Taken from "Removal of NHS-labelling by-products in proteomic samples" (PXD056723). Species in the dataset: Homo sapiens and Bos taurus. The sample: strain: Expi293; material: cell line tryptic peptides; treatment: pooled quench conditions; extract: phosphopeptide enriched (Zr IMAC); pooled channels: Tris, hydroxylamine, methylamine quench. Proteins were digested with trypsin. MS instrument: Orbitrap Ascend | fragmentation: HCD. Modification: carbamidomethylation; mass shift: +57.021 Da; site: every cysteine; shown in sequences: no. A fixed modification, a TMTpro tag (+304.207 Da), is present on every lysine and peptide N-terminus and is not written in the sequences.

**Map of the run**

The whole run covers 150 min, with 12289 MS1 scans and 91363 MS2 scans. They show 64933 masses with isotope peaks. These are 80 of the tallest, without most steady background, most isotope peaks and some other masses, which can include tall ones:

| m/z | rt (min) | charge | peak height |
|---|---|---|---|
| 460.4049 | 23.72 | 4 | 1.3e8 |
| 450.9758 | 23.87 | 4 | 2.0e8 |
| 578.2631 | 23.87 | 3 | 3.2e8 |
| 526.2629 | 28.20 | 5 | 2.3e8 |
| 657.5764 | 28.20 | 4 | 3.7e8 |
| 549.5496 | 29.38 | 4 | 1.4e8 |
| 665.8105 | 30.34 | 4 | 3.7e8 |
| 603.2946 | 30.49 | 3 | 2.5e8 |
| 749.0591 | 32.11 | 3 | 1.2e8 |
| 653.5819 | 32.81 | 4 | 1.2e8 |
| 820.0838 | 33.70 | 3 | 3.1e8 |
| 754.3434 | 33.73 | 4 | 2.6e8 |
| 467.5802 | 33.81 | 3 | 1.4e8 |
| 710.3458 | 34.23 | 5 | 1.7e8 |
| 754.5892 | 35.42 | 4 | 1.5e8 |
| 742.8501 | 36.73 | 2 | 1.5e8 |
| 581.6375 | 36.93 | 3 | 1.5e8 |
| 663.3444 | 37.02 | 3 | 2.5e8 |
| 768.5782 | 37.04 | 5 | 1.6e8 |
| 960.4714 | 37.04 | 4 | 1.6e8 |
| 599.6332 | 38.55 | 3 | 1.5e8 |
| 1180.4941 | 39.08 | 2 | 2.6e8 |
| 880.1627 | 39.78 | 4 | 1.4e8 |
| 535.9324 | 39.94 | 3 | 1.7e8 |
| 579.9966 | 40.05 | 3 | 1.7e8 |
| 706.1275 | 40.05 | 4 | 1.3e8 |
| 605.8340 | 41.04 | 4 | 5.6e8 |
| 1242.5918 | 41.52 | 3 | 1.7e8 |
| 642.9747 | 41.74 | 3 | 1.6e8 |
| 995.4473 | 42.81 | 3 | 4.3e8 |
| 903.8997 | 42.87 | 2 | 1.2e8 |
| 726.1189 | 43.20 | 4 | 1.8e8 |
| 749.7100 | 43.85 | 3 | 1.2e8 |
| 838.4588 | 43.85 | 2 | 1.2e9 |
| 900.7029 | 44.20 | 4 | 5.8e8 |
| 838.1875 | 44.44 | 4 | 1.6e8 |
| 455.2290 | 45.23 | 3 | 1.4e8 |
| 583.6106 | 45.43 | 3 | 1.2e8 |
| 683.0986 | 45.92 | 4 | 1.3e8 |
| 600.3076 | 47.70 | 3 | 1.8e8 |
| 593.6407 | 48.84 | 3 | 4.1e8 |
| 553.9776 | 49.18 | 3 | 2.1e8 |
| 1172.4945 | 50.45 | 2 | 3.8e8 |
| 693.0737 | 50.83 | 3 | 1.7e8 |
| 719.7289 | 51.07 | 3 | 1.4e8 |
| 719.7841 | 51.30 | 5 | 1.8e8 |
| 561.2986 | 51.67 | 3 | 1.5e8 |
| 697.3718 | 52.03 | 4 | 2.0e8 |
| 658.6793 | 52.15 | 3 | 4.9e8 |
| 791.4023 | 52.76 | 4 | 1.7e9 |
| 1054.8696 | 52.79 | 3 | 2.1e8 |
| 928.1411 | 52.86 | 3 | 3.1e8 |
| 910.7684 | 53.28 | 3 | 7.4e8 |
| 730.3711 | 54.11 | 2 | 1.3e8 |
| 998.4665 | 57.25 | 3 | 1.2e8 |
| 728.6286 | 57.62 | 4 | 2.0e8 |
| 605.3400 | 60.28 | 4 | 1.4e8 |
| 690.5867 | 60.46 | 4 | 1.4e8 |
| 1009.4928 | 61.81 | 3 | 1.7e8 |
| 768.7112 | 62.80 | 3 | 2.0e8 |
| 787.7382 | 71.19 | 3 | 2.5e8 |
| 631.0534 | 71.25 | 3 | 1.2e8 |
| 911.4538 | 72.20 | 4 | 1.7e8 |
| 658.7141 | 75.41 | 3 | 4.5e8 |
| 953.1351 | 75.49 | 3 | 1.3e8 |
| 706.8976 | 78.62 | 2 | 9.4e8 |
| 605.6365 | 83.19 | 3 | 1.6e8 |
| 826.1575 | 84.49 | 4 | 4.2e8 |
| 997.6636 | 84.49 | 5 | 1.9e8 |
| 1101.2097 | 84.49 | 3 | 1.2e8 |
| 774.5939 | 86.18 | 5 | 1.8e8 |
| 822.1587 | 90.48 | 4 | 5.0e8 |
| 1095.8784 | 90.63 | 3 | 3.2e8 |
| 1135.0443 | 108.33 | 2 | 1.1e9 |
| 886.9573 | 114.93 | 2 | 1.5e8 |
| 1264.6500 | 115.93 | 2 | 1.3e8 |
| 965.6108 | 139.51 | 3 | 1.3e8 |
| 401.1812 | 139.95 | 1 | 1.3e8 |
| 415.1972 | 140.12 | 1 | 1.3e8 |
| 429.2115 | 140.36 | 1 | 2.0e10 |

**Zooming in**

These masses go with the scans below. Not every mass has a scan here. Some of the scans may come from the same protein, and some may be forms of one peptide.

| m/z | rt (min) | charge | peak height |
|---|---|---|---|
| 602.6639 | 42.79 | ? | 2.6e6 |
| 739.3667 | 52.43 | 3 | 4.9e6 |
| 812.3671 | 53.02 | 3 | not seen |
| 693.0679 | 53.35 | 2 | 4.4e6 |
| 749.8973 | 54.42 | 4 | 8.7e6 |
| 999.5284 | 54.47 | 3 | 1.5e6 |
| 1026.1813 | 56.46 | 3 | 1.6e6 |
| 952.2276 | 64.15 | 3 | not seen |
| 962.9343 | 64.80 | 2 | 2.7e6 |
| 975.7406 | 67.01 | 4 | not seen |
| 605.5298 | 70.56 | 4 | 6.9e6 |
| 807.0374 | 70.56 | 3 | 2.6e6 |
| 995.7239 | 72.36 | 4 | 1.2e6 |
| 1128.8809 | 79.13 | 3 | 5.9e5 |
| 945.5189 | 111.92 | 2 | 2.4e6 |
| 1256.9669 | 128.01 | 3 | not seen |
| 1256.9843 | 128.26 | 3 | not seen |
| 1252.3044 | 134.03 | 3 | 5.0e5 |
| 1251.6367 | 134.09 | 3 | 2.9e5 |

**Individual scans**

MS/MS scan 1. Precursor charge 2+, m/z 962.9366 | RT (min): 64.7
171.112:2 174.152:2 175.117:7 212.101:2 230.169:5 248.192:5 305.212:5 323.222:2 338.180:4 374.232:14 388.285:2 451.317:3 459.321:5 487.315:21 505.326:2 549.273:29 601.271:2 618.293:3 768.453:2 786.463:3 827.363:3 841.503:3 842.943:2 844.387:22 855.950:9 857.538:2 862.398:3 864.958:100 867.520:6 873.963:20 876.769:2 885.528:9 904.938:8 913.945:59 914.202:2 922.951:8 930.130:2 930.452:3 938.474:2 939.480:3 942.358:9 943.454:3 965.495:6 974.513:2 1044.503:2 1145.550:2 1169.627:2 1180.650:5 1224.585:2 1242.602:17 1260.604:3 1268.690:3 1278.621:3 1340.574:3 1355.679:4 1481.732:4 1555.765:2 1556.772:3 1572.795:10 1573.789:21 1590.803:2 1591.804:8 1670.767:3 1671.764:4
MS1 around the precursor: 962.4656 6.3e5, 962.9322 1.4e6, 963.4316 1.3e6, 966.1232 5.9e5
Shortlist:
* S[Phospho]LPTTVPES[Phospho]PNYR [0.99]
From: La-related protein 1 (LARP1, Q6PKG0)
Annotated peaks:
175.117,y(1)
212.101,int(PN)
305.212,tag ion
338.180,y(2)
487.315,b(2)-H3PO4
549.273,y(4)
618.293,y(5)-H3PO4
786.463,b(5)-H3PO4
844.387,y(7)-H3PO4
885.528,b(6)-H3PO4
913.945,prec-H3PO4(2+)
942.358,y(7)
943.454,y(8)-H3PO4
965.495,b(6)-H2O
1044.503,y(9)-H3PO4
1145.550,y(10)-H3PO4
1242.602,y(11)-H3PO4
1278.621,b(9)-H3PO4
1340.574,y(11)
1355.679,y(12)-H3PO4

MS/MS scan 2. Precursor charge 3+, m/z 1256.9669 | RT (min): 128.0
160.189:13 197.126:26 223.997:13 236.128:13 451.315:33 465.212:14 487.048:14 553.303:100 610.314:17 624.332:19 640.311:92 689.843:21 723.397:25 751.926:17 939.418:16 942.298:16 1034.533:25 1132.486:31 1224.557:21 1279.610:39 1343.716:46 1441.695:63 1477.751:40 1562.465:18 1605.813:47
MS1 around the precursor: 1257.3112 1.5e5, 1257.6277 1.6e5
Shortlist:
* ATM[Oxidation]AQNENVVVQPVVAENIPVIPLSDS[Phospho]PPPSR [0.50]
* ATM[Oxidation]AQNENVVVQPVVAENIPVIPLS[Phospho]DSPPPSR [0.10]
* none of these [0.40]
The site of the modification is ambiguous.
From: NK-tumor recognition protein (NKTR, P30414), if the peptide is right
Annotated peaks (first sequence):
197.126,int(PV)
553.303,y(5)
610.314,int(PVVAEN)
624.332,b(3)
1034.533,y(10)-H3PO4
1132.486,y(10)
1279.610,b(9)
1343.716,y(13)-H3PO4
1441.695,y(13)
1477.751,b(11)
1605.813,b(12)

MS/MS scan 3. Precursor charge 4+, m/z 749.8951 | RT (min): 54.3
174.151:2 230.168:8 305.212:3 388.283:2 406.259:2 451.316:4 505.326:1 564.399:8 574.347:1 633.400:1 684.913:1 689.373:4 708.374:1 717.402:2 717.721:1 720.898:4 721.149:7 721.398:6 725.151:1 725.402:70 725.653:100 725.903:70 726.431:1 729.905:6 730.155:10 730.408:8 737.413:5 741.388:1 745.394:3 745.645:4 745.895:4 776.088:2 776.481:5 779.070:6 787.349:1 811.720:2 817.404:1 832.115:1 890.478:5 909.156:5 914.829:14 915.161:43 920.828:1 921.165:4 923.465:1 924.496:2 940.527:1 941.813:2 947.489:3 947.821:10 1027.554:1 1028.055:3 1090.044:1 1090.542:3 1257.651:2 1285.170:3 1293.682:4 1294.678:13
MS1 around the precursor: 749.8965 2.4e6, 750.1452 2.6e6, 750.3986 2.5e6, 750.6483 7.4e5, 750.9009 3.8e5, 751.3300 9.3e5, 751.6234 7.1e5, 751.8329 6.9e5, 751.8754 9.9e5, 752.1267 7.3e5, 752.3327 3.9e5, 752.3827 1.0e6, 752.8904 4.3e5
Shortlist:
* TVS[Phospho]DNSLSNSRGEGKPDLK [0.95]
From: Formin-binding protein 1 (FNBP1, Q96RU3)
Annotated peaks:
305.212,tag ion
406.259,b(1)
451.316,y(1)
505.326,b(2)
564.399,y(2)
574.347,b(3)-H3PO4
633.400,y(6)(2+)
689.373,b(4)-H3PO4
725.402,prec-H3PO4(4+)
725.653,prec-H3PO4(4+) isotope
725.903,prec-H3PO4(4+) 2nd isotope
726.431,y(8)(2+)
737.413,y(15)(3+)
745.394,prec-H2O(4+)
745.645,prec-NH3(4+)
745.895,prec-NH3(4+) isotope
776.481,y(4)
787.349,b(4)
811.720,b(17)(3+)
817.404,b(13)-H3PO4(2+)

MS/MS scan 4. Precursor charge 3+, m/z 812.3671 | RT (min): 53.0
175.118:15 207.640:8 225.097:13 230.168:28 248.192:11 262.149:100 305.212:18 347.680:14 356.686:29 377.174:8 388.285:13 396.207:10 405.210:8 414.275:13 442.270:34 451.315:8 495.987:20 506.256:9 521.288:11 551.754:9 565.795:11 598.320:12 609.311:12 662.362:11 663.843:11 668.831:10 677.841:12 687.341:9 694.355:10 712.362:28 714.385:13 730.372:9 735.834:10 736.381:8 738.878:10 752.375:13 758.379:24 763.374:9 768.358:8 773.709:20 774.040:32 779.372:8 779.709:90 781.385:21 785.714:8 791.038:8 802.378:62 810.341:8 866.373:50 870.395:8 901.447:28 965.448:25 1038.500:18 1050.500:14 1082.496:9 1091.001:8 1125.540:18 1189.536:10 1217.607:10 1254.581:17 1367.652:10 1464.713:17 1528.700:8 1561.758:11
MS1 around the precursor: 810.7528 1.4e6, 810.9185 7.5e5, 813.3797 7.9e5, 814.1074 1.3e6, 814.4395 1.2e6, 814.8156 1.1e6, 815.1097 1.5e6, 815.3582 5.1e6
Shortlist:
* HSS[Phospho]NPPLESHVGWVM[Oxidation]DSR [0.60]
* HS[Phospho]SNPPLESHVGWVM[Oxidation]DSR [0.40]
The site of the modification is ambiguous.
From: La-related protein 1 (LARP1, Q6PKG0)
Annotated peaks (first sequence):
175.118,y(1)
225.097,int(SH)
262.149,y(2)
305.212,tag ion
356.686,b(4)-H3PO4(2+)
377.174,y(3)
405.210,b(5)-H3PO4(2+)
414.275,a(1)
442.270,b(1)
551.754,y(9)(2+)
598.320,b(3)-H3PO4
712.362,b(4)-H3PO4
735.834,b(10)(2+)
736.381,b(11)-H3PO4(2+)
779.709,prec-H3PO4(3+)
791.038,prec-CH4SO(3+)
802.378,y(7)-CH4SO
810.341,b(4)
866.373,y(7)
901.447,y(8)-CH4SO
965.448,y(8)
1038.500,b(16)-H3PO4(2+)
1125.540,y(10)-CH4SO
1189.536,y(10)
1254.581,y(11)-CH4SO
1367.652,y(12)-CH4SO
1464.713,y(13)-CH4SO
1528.700,y(13)
1561.758,y(14)-CH4SO

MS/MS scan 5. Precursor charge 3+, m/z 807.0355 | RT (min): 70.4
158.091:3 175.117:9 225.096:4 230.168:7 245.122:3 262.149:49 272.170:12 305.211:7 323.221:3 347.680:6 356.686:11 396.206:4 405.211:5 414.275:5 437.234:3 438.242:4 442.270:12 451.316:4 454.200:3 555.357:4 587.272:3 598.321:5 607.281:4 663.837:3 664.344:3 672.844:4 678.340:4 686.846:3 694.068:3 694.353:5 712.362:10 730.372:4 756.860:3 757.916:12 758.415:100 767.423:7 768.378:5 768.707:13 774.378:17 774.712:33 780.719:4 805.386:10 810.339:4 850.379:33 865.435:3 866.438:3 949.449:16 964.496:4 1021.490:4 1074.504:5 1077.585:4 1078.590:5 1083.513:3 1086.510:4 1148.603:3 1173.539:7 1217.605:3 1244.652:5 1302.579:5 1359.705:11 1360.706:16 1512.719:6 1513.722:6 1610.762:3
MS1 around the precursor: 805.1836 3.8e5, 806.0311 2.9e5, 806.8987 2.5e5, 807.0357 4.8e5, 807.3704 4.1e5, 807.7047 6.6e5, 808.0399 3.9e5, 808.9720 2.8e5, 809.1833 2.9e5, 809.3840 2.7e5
Shortlist:
* HSS[Phospho]NPPLESHVGWVMDSR [0.55]
* HS[Phospho]SNPPLESHVGWVMDSR [0.45]
The site of the modification is ambiguous.
From: La-related protein 1 (LARP1, Q6PKG0)
Annotated peaks (first sequence):
158.091,y(1)-NH3
175.117,y(1)
225.096,int(SH)
245.122,y(2)-NH3
262.149,y(2)
305.211,tag ion
356.686,b(4)-H3PO4(2+)
405.211,b(5)-H3PO4(2+)
414.275,a(1)
437.234,int(PPLE)
442.270,b(1)
454.200,b(5)(2+)
587.272,y(10)(2+)
598.321,b(3)-H3PO4
607.281,y(5)
686.846,b(10)-H3PO4(2+)
712.362,b(4)-H3PO4
756.860,y(13)(2+)
774.378,prec-H3PO4(3+)
774.712,prec-H3PO4(3+) isotope
805.386,y(14)(2+)
810.339,b(4)
850.379,y(7)
949.449,y(8)
1086.510,y(9)
1148.603,b(8)-H3PO4
1173.539,y(10)
1302.579,y(11)
1512.719,y(13)
1513.722,y(13) isotope

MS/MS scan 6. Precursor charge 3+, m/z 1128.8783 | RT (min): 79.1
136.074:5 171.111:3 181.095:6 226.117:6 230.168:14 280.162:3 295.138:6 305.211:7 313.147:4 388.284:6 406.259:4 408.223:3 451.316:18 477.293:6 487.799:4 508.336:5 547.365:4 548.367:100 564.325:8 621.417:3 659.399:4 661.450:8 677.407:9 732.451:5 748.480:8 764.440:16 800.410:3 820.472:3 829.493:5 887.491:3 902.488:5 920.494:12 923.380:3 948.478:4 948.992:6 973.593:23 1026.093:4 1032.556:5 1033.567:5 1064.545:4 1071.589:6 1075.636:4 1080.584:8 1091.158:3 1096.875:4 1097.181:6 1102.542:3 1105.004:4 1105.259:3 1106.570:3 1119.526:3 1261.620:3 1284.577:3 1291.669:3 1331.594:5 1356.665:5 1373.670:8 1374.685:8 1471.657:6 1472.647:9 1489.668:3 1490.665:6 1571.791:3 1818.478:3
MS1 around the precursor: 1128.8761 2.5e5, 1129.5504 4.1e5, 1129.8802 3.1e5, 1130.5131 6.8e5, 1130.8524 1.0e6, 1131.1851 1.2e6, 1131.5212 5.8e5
Shortlist:
* TASISSS[Phospho]PSEGTPTVGSYGCTPQSLPK [0.65]
* TASISS[Phospho]SPSEGTPTVGSYGCTPQSLPK [0.30]
The site of the modification is ambiguous.
From: La-related protein 1 (LARP1, Q6PKG0)
Annotated peaks (first sequence):
136.074,immonium Y
226.117,int(PQ)
295.138,int(PQS-H2O)
305.211,tag ion
313.147,int(PQS)
406.259,b(1)
451.316,y(1)
477.293,b(2)
548.367,y(2)
564.325,b(3)
659.399,b(4)-H2O
661.450,y(3)
677.407,b(4)
748.480,y(4)
764.440,b(5)
920.494,b(7)-H3PO4
948.478,y(15)(2+)
973.593,y(6)
1331.594,b(10)
1471.657,b(12)-H2O
1489.668,b(12)

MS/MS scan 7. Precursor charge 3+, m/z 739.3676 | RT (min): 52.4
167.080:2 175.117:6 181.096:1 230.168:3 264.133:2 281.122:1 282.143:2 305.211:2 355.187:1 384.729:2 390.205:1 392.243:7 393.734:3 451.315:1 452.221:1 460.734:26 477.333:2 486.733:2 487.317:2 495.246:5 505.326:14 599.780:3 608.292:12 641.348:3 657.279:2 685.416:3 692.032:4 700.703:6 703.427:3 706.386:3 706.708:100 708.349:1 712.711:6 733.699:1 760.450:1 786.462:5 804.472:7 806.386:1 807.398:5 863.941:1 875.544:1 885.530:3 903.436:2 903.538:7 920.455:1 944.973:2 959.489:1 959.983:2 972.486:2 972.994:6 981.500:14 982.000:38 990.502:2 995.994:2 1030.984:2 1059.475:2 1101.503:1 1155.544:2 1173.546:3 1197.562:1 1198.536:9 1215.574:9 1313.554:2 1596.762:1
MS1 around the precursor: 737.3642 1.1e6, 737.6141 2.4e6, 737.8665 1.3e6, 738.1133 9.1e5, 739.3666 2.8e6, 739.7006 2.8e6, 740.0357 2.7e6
Shortlist:
* SLPTTVPES[Phospho]PNYRNTR [0.99]
From: La-related protein 1 (LARP1, Q6PKG0)
Annotated peaks:
175.117,y(1)
305.211,tag ion
355.187,y(5)(2+)
390.205,y(3)
392.243,b(1)
452.221,y(7)-NH3(2+)
460.734,y(7)(2+)
477.333,a(2)
487.317,b(2)-H2O
495.246,y(8)-H3PO4(2+)
505.326,b(2)
608.292,y(10)-H3PO4(2+)
657.279,y(10)(2+)
685.416,b(4)-H2O
703.427,b(4)
706.708,prec-H3PO4(3+)
708.349,y(12)-H3PO4(2+)
786.462,b(5)-H2O
804.472,b(5)
806.386,y(6)-NH3
807.398,y(14)-H3PO4(2+)
863.941,y(15)-H3PO4(2+)
875.544,a(6)
885.530,b(6)-H2O
903.436,y(7)-NH3
903.538,b(6)
920.455,y(7)
1215.574,y(10)-H3PO4
1313.554,y(10)

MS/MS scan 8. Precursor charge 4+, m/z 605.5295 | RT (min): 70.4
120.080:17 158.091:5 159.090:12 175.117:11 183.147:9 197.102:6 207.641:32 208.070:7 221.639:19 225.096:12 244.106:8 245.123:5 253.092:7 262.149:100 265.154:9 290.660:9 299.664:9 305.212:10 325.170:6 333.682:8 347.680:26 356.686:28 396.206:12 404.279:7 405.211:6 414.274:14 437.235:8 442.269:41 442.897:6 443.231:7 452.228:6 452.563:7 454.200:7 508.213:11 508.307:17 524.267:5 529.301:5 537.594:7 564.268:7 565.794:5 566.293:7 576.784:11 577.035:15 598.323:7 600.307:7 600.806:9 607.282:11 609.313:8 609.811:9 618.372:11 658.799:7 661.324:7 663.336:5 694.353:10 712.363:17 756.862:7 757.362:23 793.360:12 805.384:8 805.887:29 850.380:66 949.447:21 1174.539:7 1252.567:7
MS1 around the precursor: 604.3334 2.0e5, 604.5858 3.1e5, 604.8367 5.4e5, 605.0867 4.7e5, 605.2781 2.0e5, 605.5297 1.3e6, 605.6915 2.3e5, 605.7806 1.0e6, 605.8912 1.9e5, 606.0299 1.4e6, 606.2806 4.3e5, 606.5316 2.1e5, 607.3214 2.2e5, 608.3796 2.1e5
Shortlist:
* HSS[Phospho]NPPLESHVGWVMDSR [0.99]
From: La-related protein 1 (LARP1, Q6PKG0)
Annotated peaks:
158.091,y(1)-NH3
159.090,immonium W
175.117,y(1)
197.102,int(SH-CO)
221.639,b(1)(2+)
225.096,int(SH)
244.106,int(GW)
245.123,y(2)-NH3
262.149,y(2)
265.154,b(2)(2+)
299.664,b(3)-H3PO4(2+)
305.212,tag ion
356.686,b(4)-H3PO4(2+)
405.211,b(5)-H3PO4(2+)
414.274,a(1)
437.235,int(PPLE)
442.269,b(1)
454.200,b(5)(2+)
508.213,y(4)
524.267,int(PPLES)
529.301,b(2)
598.323,b(3)-H3PO4
607.282,y(5)
661.324,int(PPLESH)
663.336,int(PLESHV)
712.363,b(4)-H3PO4
756.862,y(13)(2+)
793.360,y(6)
805.384,y(14)(2+)
850.380,y(7)
949.447,y(8)

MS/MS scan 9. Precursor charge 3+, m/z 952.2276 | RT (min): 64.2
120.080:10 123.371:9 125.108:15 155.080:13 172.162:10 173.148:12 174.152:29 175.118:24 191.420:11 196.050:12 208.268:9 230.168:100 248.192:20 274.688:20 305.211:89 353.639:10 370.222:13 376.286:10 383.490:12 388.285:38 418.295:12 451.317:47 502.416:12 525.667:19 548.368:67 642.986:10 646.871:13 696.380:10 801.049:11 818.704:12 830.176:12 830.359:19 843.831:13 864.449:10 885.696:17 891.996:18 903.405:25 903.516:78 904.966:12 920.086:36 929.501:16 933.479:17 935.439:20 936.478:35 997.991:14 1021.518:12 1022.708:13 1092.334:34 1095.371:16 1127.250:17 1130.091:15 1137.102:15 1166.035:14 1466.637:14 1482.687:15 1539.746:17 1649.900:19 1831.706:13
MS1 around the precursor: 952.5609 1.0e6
Shortlist: unknown

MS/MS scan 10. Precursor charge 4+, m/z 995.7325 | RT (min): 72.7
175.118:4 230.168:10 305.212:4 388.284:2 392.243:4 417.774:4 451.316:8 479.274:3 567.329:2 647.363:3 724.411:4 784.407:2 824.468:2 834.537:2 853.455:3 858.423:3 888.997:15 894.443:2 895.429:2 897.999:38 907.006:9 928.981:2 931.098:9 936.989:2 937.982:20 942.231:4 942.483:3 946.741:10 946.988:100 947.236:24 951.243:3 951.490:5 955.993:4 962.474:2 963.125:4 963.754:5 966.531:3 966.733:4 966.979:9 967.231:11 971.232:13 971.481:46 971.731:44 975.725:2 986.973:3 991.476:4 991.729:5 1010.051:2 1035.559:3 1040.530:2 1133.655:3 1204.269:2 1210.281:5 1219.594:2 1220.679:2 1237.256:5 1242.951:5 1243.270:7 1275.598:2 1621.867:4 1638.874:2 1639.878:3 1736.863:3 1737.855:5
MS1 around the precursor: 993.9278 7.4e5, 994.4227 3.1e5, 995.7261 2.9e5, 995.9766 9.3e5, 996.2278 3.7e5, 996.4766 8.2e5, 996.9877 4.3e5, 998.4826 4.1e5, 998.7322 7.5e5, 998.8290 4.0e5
Shortlist:
* SSQGTES[Phospho]GKDS[Phospho]EQENGLGSLSPSDLNKR [0.55]
* SSQGTES[Phospho]GKDSEQENGLGS[Phospho]LSPSDLNKR [0.20]
* none of these [0.25]
The site of the modification is ambiguous.
From: Telomerase-binding protein EST1A (SMG6, Q86US8), if the peptide is right
Annotated peaks (first sequence):
175.118,y(1)
305.212,tag ion
392.243,b(1)
417.774,y(4)(2+)
479.274,b(2)
567.329,y(7)(2+)
784.407,b(10)-H3PO4(2+)
824.468,y(13)(2+)
834.537,y(4)
894.443,b(6)
936.989,y(15)-H2O(2+)
971.232,prec-H3PO4(4+)
971.481,prec-H3PO4(4+) isotope
971.731,prec-H3PO4(4+) 2nd isotope
991.476,prec-NH3(4+)
991.729,prec-NH3(4+) isotope
1133.655,y(7)
1220.679,y(8)

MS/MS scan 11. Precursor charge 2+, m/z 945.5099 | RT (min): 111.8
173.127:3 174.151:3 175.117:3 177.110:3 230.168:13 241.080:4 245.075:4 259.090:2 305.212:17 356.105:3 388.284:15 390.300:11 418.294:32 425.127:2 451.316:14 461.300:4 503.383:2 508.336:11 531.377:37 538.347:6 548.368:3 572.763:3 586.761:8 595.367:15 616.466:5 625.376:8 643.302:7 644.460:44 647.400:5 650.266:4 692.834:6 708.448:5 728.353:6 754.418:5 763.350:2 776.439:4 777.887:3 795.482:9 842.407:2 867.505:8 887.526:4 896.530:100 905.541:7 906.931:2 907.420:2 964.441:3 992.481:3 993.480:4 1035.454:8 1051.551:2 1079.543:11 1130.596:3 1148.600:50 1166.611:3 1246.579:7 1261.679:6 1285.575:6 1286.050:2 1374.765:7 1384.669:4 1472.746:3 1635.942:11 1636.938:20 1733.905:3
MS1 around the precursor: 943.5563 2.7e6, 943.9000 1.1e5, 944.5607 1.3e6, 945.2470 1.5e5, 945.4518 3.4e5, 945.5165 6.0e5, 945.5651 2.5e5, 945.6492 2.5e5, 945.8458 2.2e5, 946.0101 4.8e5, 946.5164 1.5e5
Shortlist:
* ILIPS[Phospho]DIESSK [0.90]
From: NK-tumor recognition protein (NKTR, P30414)
Annotated peaks:
305.212,tag ion
390.300,a(1)
418.294,b(1)
451.316,y(1)
503.383,a(2)
531.377,b(2)
538.347,y(2)
616.466,a(3)
625.376,y(3)
644.460,b(3)
754.418,y(4)
867.505,y(5)
896.530,prec-H3PO4(2+)
1051.551,y(7)-H3PO4
1148.600,y(8)-H3PO4
1246.579,y(8)
1261.679,y(9)-H3PO4
1374.765,y(10)-H3PO4
1472.746,y(10)

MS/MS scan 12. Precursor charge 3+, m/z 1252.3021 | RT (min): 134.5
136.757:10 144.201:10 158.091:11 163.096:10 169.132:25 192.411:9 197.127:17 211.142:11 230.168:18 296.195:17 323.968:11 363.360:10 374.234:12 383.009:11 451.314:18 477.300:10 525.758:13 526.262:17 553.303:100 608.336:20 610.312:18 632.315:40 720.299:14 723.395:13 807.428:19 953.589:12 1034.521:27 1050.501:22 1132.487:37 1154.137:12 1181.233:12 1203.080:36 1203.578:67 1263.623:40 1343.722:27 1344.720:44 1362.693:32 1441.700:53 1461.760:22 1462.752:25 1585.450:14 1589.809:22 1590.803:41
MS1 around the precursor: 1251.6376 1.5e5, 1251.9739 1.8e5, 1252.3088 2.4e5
Shortlist:
* ATMAQNENVVVQPVVAENIPVIPLSDS[Phospho]PPPSR isolated at M+2 [0.80]
* ATMAQNENVVVQ[Deamidated]PVVAENIPVIPLSDS[Phospho]PPPSR isolated at M+1 [0.10]
* none of these [0.10]
Deamidation and a 13C precursor both add about 1 Da.
From: NK-tumor recognition protein (NKTR, P30414)
Annotated peaks (first sequence):
158.091,y(1)-NH3
169.132,int(PV-CO)
197.127,int(PV)
211.142,int(IP)
296.195,int(PVV)
477.300,b(2)
553.303,y(5)
608.336,b(3)
610.312,int(PVVAEN)
720.299,y(6)
807.428,b(5)
1034.521,y(10)-H3PO4
1050.501,b(7)
1132.487,y(10)
1263.623,b(9)
1343.722,y(13)-H3PO4
1344.720,y(13)-H3PO4 isotope
1362.693,b(10)
1441.700,y(13)
1461.760,b(11)
1462.752,b(11) isotope
1589.809,b(12)
1590.803,b(12) isotope

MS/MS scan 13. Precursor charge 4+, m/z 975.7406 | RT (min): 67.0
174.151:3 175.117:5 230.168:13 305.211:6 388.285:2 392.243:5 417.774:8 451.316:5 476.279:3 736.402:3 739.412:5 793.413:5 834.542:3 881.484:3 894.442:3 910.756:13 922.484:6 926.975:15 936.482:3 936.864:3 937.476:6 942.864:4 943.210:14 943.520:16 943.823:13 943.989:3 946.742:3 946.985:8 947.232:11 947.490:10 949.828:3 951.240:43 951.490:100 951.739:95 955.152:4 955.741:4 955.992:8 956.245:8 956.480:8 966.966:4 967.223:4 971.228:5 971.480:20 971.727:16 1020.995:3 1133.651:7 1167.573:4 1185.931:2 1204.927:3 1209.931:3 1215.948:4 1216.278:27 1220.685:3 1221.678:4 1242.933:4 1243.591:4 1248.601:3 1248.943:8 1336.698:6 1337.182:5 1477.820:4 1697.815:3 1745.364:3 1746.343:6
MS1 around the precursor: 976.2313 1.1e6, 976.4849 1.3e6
Shortlist:
* SSQGTESGKDS[Phospho]EQENGLGSLSPSDLNKR [0.80]
* SSQGTES[Phospho]GKDSEQENGLGSLSPSDLNKR [0.10]
The site of the modification is ambiguous.
From: Telomerase-binding protein EST1A (SMG6, Q86US8)
Annotated peaks (first sequence):
175.117,y(1)
305.211,tag ion
392.243,b(1)
417.774,y(4)(2+)
739.412,y(11)(2+)
793.413,b(10)(2+)
834.542,y(4)
881.484,y(14)(2+)
894.442,b(6)
951.240,prec-H3PO4(4+)
951.490,prec-H3PO4(4+) isotope
951.739,prec-H3PO4(4+) 2nd isotope
956.480,b(13)-H3PO4(2+)
971.228,prec-H2O(4+)
971.480,prec-NH3(4+)
971.727,prec-NH3(4+) isotope
1020.995,b(14)-H3PO4(2+)
1133.651,y(7)
1220.685,y(8)
1221.678,y(8) isotope
1477.820,y(11)
1746.343,y(27)-NH3(2+)

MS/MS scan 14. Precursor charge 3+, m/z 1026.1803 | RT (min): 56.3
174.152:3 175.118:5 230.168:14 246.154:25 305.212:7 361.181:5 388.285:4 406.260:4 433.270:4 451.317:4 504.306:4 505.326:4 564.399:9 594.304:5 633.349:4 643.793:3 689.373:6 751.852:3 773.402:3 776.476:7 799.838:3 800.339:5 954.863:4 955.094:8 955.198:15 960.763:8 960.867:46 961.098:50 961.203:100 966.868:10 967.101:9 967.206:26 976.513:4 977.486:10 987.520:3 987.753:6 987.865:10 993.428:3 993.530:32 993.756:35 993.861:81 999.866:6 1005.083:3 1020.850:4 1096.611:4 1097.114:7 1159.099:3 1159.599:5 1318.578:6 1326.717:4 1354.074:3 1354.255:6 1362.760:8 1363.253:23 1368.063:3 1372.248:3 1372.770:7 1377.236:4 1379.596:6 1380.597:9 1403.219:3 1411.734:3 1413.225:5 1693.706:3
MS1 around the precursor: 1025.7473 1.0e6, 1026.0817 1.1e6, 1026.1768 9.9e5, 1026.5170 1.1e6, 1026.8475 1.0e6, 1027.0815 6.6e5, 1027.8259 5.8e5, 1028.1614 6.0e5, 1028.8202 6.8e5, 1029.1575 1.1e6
Relative to scan 3, this peptide measures about 79.97 Da heavier. The peaks in common include scan 3's b(1), b(2), y(1), y(2) and y(4).
Shortlist:
* TVS[Phospho]DNS[Phospho]LSNSRGEGKPDLK [0.70]
* TVS[Phospho]DNSLS[Phospho]NSRGEGKPDLK [0.10]
* TVS[Phospho]DNSLSNS[Phospho]RGEGKPDLK [0.10]
The site of the modification is ambiguous.
From: Formin-binding protein 1 (FNBP1, Q96RU3)
Annotated peaks (first sequence):
305.212,tag ion
406.260,b(1)
451.317,y(1)
505.326,b(2)
564.399,y(2)
689.373,b(4)-H3PO4
776.476,y(4)
993.530,prec-H3PO4(3+)
993.861,prec-H3PO4(3+) isotope
1005.083,y(13)(2+)
1096.611,y(15)-H3PO4(2+)
1097.114,y(15)-H3PO4(2+) isotope

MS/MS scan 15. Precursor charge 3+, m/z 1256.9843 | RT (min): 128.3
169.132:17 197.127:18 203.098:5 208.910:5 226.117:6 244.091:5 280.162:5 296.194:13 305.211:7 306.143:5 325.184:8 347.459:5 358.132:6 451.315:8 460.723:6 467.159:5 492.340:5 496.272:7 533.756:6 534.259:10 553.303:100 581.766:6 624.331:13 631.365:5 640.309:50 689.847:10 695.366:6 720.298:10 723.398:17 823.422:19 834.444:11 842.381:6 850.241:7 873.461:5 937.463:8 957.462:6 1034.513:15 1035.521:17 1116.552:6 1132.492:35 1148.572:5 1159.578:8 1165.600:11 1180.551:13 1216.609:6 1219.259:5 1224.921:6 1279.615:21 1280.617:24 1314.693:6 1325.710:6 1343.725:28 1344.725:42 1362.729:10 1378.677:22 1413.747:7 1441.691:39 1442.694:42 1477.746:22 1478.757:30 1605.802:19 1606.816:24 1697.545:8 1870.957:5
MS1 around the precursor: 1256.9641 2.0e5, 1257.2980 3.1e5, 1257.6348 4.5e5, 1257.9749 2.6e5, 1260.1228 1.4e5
Shortlist:
* ATM[Oxidation]AQNENVVVQPVVAENIPVIPLSDS[Phospho]PPPSR [0.90]
From: NK-tumor recognition protein (NKTR, P30414)
Annotated peaks:
169.132,int(PV-CO)
197.127,int(PV)
226.117,int(QP)
244.091,int(NE)
296.194,int(PVV)
305.211,tag ion
325.184,int(VQP)
358.132,int(NEN)
496.272,int(PVVAE)
553.303,y(5)
624.331,b(3)
631.365,b(4)-CH4SO
695.366,b(4)
720.298,y(6)
823.422,b(5)
873.461,b(6)-CH4SO
937.463,b(6)
1034.513,y(10)-H3PO4
1035.521,y(10)-H3PO4 isotope
1116.552,b(8)-CH4SO
1132.492,y(10)
1180.551,b(8)
1279.615,b(9)
1280.617,b(9) isotope
1343.725,y(13)-H3PO4
1344.725,y(13)-H3PO4 isotope
1378.677,b(10)
1413.747,b(11)-CH4SO
1441.691,y(13)
1442.694,y(13) isotope
1477.746,b(11)
1478.757,b(11) isotope
1605.802,b(12)
1606.816,b(12) isotope

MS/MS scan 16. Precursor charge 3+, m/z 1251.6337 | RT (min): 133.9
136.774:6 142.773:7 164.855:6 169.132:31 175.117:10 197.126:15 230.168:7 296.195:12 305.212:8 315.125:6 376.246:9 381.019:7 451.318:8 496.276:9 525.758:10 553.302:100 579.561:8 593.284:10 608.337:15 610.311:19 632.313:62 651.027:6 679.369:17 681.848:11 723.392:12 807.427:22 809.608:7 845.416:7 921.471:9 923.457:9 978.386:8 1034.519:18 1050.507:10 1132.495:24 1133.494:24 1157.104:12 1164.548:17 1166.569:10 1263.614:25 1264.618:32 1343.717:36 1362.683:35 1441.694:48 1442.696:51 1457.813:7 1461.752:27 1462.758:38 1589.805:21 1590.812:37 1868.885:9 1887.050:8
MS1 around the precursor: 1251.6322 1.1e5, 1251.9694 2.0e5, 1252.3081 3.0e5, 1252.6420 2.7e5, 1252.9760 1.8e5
Against scan 15, this peptide measures about 16.05 Da lighter. Recurring here: scan 15's y(5), y(10) and y(13).
Shortlist:
* ATMAQNENVVVQPVVAENIPVIPLSDS[Phospho]PPPSR [0.85]
* ATMAQNENVVVQPVVAENIPVIPLS[Phospho]DSPPPSR [0.15]
The site of the modification is ambiguous.
From: NK-tumor recognition protein (NKTR, P30414)
Annotated peaks (first sequence):
169.132,int(PV-CO)
175.117,y(1)
197.126,int(PV)
296.195,int(PVV)
305.212,tag ion
315.125,int(AEN)
376.246,b(1)
553.302,y(5)
608.337,b(3)
610.311,int(PVVAEN)
679.369,b(4)
807.427,b(5)
921.471,b(6)
1034.519,y(10)-H3PO4
1050.507,b(7)
1132.495,y(10)
1133.494,y(10) isotope
1164.548,b(8)
1263.614,b(9)
1264.618,b(9) isotope
1343.717,y(13)-H3PO4
1362.683,b(10)
1441.694,y(13)
1442.696,y(13) isotope
1461.752,b(11)
1462.758,b(11) isotope
1589.805,b(12)
1590.812,b(12) isotope
1868.885,y(17)

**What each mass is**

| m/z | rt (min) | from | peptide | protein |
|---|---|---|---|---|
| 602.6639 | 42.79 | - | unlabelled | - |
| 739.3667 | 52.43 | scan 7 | SLPTTVPES[Phospho]PNYRNTR | LARP1 |
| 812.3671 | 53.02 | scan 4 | HSS[Phospho]NPPLESHVGWVM[Oxidation]DSR (site uncertain) | LARP1 |
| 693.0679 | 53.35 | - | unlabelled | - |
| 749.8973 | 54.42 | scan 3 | TVS[Phospho]DNSLSNSRGEGKPDLK | FNBP1 |
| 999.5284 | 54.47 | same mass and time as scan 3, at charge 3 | TVS[Phospho]DNSLSNSRGEGKPDLK | FNBP1 |
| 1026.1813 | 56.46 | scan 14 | TVS[Phospho]DNS[Phospho]LSNSRGEGKPDLK (site uncertain) | FNBP1 |
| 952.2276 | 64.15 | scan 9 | unlabelled | - |
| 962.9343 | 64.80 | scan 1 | S[Phospho]LPTTVPES[Phospho]PNYR | LARP1 |
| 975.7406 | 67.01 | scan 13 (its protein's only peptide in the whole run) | SSQGTESGKDS[Phospho]EQENGLGSLSPSDLNKR (site uncertain) | SMG6 (rests on one peptide) |
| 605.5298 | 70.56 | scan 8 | HSS[Phospho]NPPLESHVGWVMDSR | LARP1 |
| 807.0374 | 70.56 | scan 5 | HSS[Phospho]NPPLESHVGWVMDSR (site uncertain) | LARP1 |
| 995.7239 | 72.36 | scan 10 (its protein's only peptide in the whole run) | SSQGTES[Phospho]GKDS[Phospho]EQENGLGSLSPSDLNKR (uncertain) | SMG6, if the peptide is right (rests on one peptide) |
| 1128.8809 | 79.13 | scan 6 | TASISSS[Phospho]PSEGTPTVGSYGCTPQSLPK (site uncertain) | LARP1 |
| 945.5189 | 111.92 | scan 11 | ILIPS[Phospho]DIESSK | NKTR |
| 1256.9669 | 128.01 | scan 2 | ATM[Oxidation]AQNENVVVQPVVAENIPVIPLSDS[Phospho]PPPSR (uncertain) | NKTR, if the peptide is right |
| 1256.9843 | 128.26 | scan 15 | ATM[Oxidation]AQNENVVVQPVVAENIPVIPLSDS[Phospho]PPPSR | NKTR |
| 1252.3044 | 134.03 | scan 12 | ATMAQNENVVVQPVVAENIPVIPLSDS[Phospho]PPPSR isolated at M+2 (uncertain) | NKTR |
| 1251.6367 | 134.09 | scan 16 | ATMAQNENVVVQPVVAENIPVIPLSDS[Phospho]PPPSR (site uncertain) | NKTR |

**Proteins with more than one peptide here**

- Scans 1, 4, 5, 6, 7 and 8: 4 peptides of La-related protein 1 (LARP1, Q6PKG0). These scans cover residues 766-781, 822-839 and 845-871 of its 1096 residues.
- Scans 11, 12, 15 and 16: 2 peptides of NK-tumor recognition protein (NKTR, P30414). These scans cover residues 459-469 and 587-618 of its 1462 residues. Scan 2 may belong here too.